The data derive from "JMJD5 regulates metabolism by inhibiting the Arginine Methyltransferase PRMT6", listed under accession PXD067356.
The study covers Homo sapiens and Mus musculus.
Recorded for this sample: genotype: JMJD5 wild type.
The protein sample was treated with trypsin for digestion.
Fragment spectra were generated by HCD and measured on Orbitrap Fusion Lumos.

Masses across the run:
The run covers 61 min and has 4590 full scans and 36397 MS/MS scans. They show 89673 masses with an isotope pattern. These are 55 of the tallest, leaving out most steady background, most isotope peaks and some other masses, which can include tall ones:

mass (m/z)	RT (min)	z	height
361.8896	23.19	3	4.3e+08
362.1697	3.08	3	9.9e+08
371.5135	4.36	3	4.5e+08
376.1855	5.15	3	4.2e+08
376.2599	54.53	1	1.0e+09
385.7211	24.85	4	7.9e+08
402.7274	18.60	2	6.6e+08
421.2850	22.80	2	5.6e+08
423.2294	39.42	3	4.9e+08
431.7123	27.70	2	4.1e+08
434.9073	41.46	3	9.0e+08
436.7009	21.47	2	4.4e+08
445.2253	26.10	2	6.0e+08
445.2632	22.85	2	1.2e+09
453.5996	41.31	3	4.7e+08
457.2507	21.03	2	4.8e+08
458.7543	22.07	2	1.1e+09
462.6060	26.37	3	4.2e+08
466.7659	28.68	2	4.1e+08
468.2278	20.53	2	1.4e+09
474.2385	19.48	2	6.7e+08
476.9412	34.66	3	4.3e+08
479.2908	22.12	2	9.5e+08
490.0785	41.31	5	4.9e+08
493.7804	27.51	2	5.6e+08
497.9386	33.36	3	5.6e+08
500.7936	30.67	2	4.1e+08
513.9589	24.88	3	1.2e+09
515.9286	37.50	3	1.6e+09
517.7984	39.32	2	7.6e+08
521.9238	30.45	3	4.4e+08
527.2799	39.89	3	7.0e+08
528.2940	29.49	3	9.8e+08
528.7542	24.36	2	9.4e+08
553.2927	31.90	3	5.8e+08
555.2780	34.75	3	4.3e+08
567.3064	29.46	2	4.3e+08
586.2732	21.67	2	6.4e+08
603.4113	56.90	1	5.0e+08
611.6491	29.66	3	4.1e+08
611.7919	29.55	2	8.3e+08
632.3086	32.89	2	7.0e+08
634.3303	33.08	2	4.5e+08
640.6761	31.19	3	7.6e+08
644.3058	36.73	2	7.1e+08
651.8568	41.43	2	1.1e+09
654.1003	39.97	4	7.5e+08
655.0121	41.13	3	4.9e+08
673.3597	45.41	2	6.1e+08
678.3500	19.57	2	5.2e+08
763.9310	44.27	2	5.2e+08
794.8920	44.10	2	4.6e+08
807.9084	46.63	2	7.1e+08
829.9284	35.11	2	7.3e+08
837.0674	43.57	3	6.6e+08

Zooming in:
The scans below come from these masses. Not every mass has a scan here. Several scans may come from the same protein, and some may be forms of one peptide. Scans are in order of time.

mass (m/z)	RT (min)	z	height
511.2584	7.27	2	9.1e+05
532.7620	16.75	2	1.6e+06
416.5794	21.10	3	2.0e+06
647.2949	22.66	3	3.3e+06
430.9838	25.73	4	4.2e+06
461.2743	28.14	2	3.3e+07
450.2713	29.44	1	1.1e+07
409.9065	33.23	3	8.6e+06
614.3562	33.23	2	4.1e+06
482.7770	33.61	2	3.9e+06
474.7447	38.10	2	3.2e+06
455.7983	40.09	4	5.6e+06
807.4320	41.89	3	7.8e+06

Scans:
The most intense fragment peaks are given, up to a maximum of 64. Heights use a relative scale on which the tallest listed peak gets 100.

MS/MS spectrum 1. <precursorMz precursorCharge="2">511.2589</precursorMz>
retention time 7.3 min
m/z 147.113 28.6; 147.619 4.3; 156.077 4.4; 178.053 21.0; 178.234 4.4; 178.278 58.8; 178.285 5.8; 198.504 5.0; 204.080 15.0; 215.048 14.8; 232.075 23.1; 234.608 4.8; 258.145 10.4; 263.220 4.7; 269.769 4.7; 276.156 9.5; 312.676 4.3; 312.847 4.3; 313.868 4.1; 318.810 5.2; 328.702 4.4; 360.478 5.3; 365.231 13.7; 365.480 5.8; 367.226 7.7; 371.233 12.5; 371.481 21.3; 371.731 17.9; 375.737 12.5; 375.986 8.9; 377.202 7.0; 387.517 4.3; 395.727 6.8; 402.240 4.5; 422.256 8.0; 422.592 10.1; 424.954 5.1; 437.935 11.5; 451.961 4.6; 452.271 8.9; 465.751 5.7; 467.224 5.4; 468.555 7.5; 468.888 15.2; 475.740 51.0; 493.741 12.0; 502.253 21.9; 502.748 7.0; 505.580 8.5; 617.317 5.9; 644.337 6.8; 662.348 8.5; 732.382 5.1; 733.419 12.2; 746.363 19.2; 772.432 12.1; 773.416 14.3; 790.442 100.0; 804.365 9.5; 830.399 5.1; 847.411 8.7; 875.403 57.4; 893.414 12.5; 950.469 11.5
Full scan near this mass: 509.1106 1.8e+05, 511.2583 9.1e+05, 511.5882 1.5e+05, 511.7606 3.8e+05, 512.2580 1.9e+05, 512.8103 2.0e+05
Fragment assignments:
147.113 → y1
204.080 → a2
232.075 → b2
258.145 → y2-H2O
276.156 → y2
377.202 → y3
395.727 → y7(2+)
467.224 → y8-NH3(2+)
475.740 → y8(2+)
502.253 → precursor-H2O(2+)
502.748 → precursor-NH3(2+)
733.419 → y6
746.363 → b7
772.432 → y7-H2O
773.416 → y7-NH3
790.442 → y7
847.411 → a8
875.403 → b8
950.469 → y8
Shortlist: {"AC(+57.02)GSRLTEK": "99%"}
Source protein: Folliculin (FLCN, Q8NFG4)

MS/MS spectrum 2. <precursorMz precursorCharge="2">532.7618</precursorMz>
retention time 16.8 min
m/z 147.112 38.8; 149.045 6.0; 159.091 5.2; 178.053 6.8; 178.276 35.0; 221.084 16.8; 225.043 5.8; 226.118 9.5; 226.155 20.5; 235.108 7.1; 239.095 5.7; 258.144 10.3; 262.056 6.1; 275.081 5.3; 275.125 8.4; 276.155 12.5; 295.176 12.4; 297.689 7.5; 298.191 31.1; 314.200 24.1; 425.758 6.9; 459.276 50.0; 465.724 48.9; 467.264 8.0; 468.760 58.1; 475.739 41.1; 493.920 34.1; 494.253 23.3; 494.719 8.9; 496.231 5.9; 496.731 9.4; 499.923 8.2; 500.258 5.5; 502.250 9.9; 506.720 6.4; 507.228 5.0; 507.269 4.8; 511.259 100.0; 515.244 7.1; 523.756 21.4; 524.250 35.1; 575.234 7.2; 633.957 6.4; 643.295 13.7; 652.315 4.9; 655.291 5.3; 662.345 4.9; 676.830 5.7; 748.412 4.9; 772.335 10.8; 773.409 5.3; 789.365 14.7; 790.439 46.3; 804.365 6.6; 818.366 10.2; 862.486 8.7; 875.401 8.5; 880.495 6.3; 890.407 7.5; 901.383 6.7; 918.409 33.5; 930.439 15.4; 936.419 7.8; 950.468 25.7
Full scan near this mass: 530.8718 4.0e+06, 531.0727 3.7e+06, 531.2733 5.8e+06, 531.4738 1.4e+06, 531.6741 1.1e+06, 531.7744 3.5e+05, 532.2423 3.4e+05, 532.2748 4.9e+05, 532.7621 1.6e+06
Compared with scan 1, this peptide measures about 43.01 Da heavier. Shared peaks include that scan's y1, y2, y7, y8 and y8(2+). Moved by the same mass: that scan's b2 to 275.081, b7 to 789.365, b8 to 918.409.
Fragment assignments:
147.112 → y1
258.144 → y2-H2O
275.081 → b2
276.155 → y2
475.739 → y8(2+)
523.756 → precursor-H2O(2+)
524.250 → precursor-NH3(2+)
575.234 → b5
772.335 → b7-NH3
773.409 → y7-NH3
789.365 → b7
790.439 → y7
890.407 → a8
901.383 → b8-NH3
918.409 → b8
950.468 → y8
Shortlist: {"(+43.01)-AC(+57.02)GSRLTEK": "90%"}
Source protein: Folliculin (FLCN, Q8NFG4)

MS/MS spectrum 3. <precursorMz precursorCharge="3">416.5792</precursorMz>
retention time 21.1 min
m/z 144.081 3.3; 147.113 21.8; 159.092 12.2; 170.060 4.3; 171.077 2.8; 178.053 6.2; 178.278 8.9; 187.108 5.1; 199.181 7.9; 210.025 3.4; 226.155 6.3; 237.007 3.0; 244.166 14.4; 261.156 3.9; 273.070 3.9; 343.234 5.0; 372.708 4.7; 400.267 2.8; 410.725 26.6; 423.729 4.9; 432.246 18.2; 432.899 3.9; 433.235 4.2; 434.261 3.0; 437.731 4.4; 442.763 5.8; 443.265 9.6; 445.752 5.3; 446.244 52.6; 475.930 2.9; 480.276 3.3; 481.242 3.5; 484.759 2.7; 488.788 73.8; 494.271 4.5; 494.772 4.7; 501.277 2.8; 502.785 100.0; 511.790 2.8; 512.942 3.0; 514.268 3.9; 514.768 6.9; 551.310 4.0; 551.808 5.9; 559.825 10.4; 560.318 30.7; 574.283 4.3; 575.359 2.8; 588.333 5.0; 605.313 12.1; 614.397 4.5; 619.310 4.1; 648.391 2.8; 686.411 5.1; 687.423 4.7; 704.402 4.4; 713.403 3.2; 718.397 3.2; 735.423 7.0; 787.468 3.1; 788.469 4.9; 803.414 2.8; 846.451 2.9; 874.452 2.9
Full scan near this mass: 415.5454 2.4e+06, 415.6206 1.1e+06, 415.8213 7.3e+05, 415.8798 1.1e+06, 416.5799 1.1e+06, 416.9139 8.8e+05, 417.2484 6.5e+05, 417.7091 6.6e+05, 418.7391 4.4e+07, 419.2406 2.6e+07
Fragment assignments:
147.113 → y1
226.155 → y2-H2O
244.166 → y2
410.725 → b7(2+)
437.731 → b8-NH3(2+)
446.244 → b8(2+)
494.271 → b9-NH3(2+)
494.772 → b9-NH3(2+) 13C
501.277 → b5
502.785 → b9(2+)
551.310 → b10(2+)
803.414 → b7-NH3
874.452 → b8-NH3
Shortlist: {"RLGSSYRALPK": "50%", "RIGSSYRALPK": "50%"}
The sequence fits with Ile and with Leu.
Source protein: Paired amphipathic helix protein Sin3a (SIN3A, Q96ST3) (or a close relative)

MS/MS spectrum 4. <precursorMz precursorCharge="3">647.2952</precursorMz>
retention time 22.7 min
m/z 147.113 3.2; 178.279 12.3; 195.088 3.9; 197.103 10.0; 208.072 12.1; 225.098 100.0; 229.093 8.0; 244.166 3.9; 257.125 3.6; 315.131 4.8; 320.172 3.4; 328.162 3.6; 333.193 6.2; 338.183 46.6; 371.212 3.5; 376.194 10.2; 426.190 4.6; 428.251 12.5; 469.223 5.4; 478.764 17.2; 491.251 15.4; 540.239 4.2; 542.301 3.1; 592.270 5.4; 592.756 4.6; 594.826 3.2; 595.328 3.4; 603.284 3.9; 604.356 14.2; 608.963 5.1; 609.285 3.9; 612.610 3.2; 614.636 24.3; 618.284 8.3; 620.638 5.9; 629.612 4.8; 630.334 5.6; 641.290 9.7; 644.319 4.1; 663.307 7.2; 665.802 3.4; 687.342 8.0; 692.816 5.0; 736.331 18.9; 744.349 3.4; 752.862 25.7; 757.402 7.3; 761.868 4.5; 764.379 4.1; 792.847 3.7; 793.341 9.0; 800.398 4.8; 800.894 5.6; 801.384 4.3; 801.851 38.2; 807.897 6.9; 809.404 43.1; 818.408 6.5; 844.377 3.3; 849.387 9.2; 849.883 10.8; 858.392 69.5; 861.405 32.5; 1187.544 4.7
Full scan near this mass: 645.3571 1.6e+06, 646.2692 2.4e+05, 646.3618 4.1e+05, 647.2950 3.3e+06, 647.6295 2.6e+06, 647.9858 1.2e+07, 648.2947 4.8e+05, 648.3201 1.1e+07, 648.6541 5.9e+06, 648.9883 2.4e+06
Fragment assignments:
197.103 → a2
225.098 → b2
320.172 → b3-H2O
338.183 → b3
376.194 → y3
469.223 → b4
491.251 → b9-H3PO4(2+)
540.239 → b9(2+)
592.270 → y5
592.756 → y10(2+)
614.636 → precursor-H3PO4(3+)
618.284 → y16(3+)
641.290 → precursor-H2O(3+)
663.307 → y6
665.802 → b12-H2O(2+)
687.342 → y13-H3PO4(2+)
692.816 → y12(2+)
736.331 → y13(2+)
752.862 → y14-H3PO4(2+)
792.847 → y14-H2O(2+)
793.341 → y14-NH3(2+)
801.851 → y14(2+)
809.404 → y15-H3PO4(2+)
844.377 → y8-NH3
849.387 → y15-H2O(2+)
849.883 → y15-NH3(2+)
858.392 → y15(2+)
861.405 → y8
Shortlist: {"SHLMSTVRS(+79.97)PTASESRN": "98%"}
Source protein: Folliculin (FLCN, Q8NFG4)

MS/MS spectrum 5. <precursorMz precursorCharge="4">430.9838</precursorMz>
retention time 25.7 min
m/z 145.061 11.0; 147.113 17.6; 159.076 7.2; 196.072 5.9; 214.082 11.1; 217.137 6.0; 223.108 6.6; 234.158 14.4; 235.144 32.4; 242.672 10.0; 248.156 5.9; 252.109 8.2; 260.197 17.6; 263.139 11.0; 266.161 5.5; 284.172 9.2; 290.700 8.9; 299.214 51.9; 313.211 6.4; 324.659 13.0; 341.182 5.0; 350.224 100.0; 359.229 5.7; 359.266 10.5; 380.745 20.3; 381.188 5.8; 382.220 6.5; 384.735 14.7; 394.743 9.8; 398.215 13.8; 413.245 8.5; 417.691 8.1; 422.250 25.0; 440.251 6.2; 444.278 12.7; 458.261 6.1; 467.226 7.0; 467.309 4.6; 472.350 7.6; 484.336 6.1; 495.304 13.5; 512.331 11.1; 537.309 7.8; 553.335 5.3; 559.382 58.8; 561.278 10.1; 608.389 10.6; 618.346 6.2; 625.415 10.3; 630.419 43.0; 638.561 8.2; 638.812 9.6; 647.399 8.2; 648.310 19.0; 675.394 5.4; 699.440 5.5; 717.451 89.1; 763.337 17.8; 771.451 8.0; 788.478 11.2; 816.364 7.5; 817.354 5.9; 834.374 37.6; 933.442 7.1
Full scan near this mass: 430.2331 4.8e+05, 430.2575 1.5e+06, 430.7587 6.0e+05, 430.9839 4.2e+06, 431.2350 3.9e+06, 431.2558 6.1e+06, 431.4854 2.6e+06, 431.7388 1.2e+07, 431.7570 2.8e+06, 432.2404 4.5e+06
Fragment assignments:
147.113 → y1
248.156 → b4-NH3(2+)
266.161 → y2-H2O
284.172 → y2
313.211 → b5(2+)
324.659 → y5(2+)
381.188 → y3-NH3
382.220 → b3-NH3
394.743 → b6(2+)
398.215 → y3
417.691 → y7(2+)
444.278 → b7(2+)
467.226 → y8(2+)
484.336 → a4
495.304 → b4-NH3
512.331 → b4
537.309 → b9(2+)
561.278 → y4
608.389 → b5-NH3
625.415 → b5
648.310 → y5
763.337 → y6
771.451 → b6-NH3
788.478 → b6
816.364 → y7-H2O
817.354 → y7-NH3
834.374 → y7
933.442 → y8
Shortlist: {"KRNLLYVADSYNHK": "99%"}
Source protein: NHL repeat-containing protein 2 (NHLRC2, Q8NBF2)
Looks chimeric with: GSSASLVLK/2 at m/z 431.26, with b2 145.061, y2 260.197, y3 359.266, y4 472.350, y5 559.382, y6 630.419, y7 717.451

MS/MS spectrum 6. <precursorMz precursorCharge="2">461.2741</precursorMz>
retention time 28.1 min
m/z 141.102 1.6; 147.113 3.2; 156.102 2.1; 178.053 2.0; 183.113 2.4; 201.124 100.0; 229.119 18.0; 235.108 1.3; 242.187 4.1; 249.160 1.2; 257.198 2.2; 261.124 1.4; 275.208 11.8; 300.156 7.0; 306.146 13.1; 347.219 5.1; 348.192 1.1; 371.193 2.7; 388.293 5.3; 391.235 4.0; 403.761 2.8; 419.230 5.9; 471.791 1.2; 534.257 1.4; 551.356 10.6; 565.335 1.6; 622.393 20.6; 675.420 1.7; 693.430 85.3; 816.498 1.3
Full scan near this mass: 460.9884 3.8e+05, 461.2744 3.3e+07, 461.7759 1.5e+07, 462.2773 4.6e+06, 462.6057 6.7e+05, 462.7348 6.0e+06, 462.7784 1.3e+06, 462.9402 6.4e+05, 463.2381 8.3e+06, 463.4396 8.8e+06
Fragment assignments:
147.113 → y1
201.124 → a2
229.119 → b2
235.108 → internal AY
242.187 → internal IK
257.198 → y2-H2O
275.208 → y2
300.156 → b3
306.146 → internal AAY
347.219 → y6(2+)
348.192 → internal AYI
371.193 → b4
388.293 → y3
403.761 → y7(2+)
419.230 → internal IAAY
534.257 → b5
551.356 → y4
622.393 → y5
693.430 → y6
Shortlist: {"DIAAYIKK": "99%"}
Source protein: Dynein light chain 2, cytoplasmic (DYNLL2, Q96FJ2)

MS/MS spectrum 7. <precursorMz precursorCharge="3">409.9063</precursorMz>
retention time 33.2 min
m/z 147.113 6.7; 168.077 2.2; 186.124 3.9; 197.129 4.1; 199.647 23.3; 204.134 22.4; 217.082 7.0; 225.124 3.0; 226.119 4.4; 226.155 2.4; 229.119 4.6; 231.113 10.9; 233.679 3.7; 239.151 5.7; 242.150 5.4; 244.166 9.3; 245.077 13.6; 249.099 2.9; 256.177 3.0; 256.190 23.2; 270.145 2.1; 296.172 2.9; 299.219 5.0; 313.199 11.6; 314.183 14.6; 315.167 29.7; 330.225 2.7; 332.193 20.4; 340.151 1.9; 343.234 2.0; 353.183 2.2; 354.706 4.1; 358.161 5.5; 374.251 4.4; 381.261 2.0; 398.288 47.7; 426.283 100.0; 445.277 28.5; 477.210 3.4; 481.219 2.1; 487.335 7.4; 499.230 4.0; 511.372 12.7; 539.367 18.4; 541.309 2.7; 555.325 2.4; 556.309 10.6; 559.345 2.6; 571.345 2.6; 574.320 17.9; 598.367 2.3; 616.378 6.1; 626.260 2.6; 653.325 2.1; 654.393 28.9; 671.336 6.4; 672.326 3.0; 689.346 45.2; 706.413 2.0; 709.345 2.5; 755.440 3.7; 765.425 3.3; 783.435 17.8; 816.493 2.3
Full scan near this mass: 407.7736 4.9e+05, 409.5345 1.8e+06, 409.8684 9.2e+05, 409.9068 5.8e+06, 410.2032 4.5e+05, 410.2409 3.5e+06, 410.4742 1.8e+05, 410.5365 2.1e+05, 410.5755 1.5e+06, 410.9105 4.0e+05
Fragment assignments:
147.113 → y1
186.124 → y2-H2O
204.134 → y2
217.082 → internal DE-CO
229.119 → internal ID
239.151 → b2-NH3
242.150 → internal LQ
245.077 → internal DE
256.177 → b2
296.172 → b3-NH3
313.199 → b3
314.183 → y3-H2O
315.167 → y3-NH3
332.193 → y3
340.151 → internal IDE-H2O
358.161 → internal IDE
398.288 → a4
426.283 → b4
445.277 → y4
511.372 → a5
539.367 → b5
541.309 → b10(2+)
556.309 → y5-H2O
574.320 → y5
654.393 → b6
671.336 → y6-H2O
672.326 → y6-NH3
689.346 → y6
755.440 → a7
765.425 → b7-H2O
783.435 → b7
Shortlist: {"VRGIIDELQGK": "99%"}
Source protein: Folliculin (FLCN, Q8NFG4)

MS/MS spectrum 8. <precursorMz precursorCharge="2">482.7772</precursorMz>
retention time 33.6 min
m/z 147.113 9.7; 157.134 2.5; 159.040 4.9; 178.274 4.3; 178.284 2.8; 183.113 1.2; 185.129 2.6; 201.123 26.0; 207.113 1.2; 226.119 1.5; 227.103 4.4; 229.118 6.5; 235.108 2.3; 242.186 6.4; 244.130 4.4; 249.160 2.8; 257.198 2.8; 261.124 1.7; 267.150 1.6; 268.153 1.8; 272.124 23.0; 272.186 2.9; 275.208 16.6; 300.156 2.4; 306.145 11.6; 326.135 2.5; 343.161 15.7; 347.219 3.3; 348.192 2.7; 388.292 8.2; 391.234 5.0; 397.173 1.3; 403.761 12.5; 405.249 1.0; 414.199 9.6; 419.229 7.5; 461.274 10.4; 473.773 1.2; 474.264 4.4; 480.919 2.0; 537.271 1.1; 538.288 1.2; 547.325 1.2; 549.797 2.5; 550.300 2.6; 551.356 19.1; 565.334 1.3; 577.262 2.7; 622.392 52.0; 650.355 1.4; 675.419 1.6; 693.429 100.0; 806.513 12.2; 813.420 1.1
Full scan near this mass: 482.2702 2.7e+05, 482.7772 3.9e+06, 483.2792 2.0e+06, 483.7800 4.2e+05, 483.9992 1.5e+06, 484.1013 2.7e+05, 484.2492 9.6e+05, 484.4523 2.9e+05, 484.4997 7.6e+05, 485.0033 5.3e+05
Relative to scan 6, the neutral mass is about 43.01 Da heavier. Recurring here: scan 6's y1, y2, y3, y4, y5, y6, y6(2+) and y7(2+). Shifted by that mass: scan 6's b2 to 272.124, b3 to 343.161, b4 to 414.199, b5 to 577.262.
Fragment assignments:
147.113 → y1
157.134 → internal IA-CO
159.040 → b1
185.129 → internal IA
207.113 → internal AY-CO
235.108 → internal AY
242.186 → internal IK
244.130 → a2
257.198 → y2-H2O
272.124 → b2
275.208 → y2
306.145 → internal AAY
343.161 → b3
347.219 → y6(2+)
348.192 → internal AYI
388.292 → y3
403.761 → y7(2+)
405.249 → internal YIK
414.199 → b4
419.229 → internal IAAY
473.773 → precursor-H2O(2+)
474.264 → precursor-NH3(2+)
551.356 → y4
577.262 → b5
622.392 → y5
693.429 → y6
806.513 → y7
Shortlist: {"(+43.01)-DIAAYIKK": "85%", "another sequence or form": "15%"}
Source protein: Dynein light chain 2, cytoplasmic (DYNLL2, Q96FJ2)

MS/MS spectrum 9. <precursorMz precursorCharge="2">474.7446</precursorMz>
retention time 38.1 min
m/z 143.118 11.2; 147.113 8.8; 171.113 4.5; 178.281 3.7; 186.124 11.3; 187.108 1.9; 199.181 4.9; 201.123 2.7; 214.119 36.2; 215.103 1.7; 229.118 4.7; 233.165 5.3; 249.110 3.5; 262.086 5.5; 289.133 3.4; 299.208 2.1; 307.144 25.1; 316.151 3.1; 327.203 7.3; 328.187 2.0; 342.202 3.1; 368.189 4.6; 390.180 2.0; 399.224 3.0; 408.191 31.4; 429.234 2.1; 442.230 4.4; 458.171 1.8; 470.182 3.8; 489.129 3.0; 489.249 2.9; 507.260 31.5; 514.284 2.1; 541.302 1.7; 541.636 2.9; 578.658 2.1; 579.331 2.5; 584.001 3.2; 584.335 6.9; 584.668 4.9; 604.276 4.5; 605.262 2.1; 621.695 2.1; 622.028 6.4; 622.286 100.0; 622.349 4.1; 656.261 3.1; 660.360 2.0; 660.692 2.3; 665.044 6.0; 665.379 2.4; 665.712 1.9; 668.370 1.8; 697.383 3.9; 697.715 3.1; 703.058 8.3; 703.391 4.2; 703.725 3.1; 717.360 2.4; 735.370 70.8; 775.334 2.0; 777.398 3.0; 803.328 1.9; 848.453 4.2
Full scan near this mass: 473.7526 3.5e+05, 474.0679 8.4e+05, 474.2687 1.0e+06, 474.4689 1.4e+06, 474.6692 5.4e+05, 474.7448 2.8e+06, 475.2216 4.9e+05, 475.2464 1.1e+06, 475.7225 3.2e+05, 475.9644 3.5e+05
Fragment assignments: none made
Shortlist: unknown

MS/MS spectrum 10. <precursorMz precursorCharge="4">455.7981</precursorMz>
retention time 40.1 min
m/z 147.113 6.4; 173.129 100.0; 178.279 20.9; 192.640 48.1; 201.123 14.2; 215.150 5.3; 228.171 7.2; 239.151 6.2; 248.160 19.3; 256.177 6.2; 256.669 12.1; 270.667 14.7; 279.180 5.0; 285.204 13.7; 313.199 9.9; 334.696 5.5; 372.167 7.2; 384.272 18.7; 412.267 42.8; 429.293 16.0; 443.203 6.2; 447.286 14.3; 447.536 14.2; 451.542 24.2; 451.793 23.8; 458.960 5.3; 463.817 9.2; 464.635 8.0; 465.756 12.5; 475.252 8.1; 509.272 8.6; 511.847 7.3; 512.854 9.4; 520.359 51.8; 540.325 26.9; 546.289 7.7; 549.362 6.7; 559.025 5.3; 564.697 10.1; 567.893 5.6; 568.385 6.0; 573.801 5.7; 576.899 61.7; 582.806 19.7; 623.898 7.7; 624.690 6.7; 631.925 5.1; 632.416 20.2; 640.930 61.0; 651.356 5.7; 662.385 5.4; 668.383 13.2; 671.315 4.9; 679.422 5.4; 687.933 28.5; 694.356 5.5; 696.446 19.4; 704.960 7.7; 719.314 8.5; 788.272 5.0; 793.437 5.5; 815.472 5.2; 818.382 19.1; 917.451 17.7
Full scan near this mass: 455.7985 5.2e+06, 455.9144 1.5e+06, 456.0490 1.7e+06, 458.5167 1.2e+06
Fragment assignments:
147.113 → y1
239.151 → b2-NH3
256.177 → b2
270.667 → b5(2+)
285.204 → a3
313.199 → b3
334.696 → b6(2+)
384.272 → a4
412.267 → b4
451.542 → precursor-NH3(4+)
451.793 → precursor-NH3(4+) 13C
463.817 → y7(2+)
511.847 → y8-NH3(2+)
520.359 → y8(2+)
540.325 → b5
568.385 → y9-NH3(2+)
576.899 → y9(2+)
632.416 → y10-NH3(2+)
640.930 → y10(2+)
651.356 → b6-NH3
668.383 → b6
696.446 → y11-NH3(2+)
704.960 → y11(2+)
Shortlist: {"VRGVQQLIQRLRLIK": "99%"}
Source protein: Xaa-Pro aminopeptidase 3 (XPNPEP3, Q9NQH7)

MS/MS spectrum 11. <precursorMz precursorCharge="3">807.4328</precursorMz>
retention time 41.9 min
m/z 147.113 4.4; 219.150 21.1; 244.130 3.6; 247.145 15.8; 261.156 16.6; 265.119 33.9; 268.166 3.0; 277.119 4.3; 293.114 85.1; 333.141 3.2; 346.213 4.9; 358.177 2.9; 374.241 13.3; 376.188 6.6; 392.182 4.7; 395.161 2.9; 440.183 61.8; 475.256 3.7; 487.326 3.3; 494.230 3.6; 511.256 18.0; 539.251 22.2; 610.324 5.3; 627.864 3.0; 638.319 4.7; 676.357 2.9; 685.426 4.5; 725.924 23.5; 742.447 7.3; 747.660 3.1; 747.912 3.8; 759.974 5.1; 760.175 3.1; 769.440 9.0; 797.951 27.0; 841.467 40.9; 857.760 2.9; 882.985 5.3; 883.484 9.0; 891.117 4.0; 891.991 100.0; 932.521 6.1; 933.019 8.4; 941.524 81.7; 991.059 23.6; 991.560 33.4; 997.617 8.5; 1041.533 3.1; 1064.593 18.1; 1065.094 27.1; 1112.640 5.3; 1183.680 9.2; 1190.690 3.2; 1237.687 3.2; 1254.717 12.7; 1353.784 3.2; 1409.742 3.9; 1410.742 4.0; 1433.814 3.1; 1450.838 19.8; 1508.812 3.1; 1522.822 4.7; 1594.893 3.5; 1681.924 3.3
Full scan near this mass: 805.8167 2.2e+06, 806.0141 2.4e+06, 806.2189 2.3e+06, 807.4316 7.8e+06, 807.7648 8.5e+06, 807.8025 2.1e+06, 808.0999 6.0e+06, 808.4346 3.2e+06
Fragment assignments:
147.113 → y1
219.150 → internal FV-CO
244.130 → y2-NH3
247.145 → internal FV
261.156 → y2
265.119 → a2
268.166 → internal PVA
277.119 → internal EF
293.114 → b2
333.141 → internal TSGS
346.213 → internal FVV
358.177 → internal EFV-H2O
374.241 → y3
376.188 → internal EFV
440.183 → b3
475.256 → internal EFVV
487.326 → y4
511.256 → a4
539.251 → b4
610.324 → a5
627.864 → y12(2+)
638.319 → b5
685.426 → y6
725.924 → y14(2+)
742.447 → y7
769.440 → y15(2+)
797.951 → y16(2+)
841.467 → y17(2+)
882.985 → y18-H2O(2+)
883.484 → y18-NH3(2+)
891.991 → y18(2+)
932.521 → y19-H2O(2+)
933.019 → y19-NH3(2+)
941.524 → y19(2+)
991.059 → y20(2+)
991.560 → y20(2+) 13C
997.617 → y9
1064.593 → y21(2+)
1065.094 → y21(2+) 13C
1112.640 → y10
1183.680 → y11
1237.687 → y12-NH3
1254.717 → y12
1353.784 → y13
1433.814 → y14-NH3
1450.838 → y14
1594.893 → y16
1681.924 → y17
Shortlist: {"YEFVVTSGSPVAADRVGPTILNK": "99%"}
Source protein: Folliculin (FLCN, Q8NFG4)

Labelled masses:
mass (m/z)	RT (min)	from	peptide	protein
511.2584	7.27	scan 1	AC(+57.02)GSRLTEK	FLCN
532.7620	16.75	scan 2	(+43.01)-AC(+57.02)GSRLTEK	FLCN
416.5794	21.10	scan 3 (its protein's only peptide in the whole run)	RLGSSYRALPK (I or L uncertain)	SIN3A (or a close relative) (rests on one peptide)
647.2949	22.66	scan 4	SHLMSTVRS(+79.97)PTASESRN	FLCN
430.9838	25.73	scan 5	KRNLLYVADSYNHK	NHLRC2
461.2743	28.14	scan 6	DIAAYIKK	DYNLL2
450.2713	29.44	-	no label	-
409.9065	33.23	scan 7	VRGIIDELQGK	FLCN
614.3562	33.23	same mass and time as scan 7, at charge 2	VRGIIDELQGK	FLCN
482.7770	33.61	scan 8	(+43.01)-DIAAYIKK	DYNLL2
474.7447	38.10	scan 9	no label	-
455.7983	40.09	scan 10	VRGVQQLIQRLRLIK	XPNPEP3
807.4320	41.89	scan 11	YEFVVTSGSPVAADRVGPTILNK	FLCN

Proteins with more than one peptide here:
- Scans 1, 2, 4, 7 and 11: 4 peptides of Folliculin (FLCN, Q8NFG4). These scans cover residues 193-203, 264-272, 463-485 and 563-579 of its 579 residues.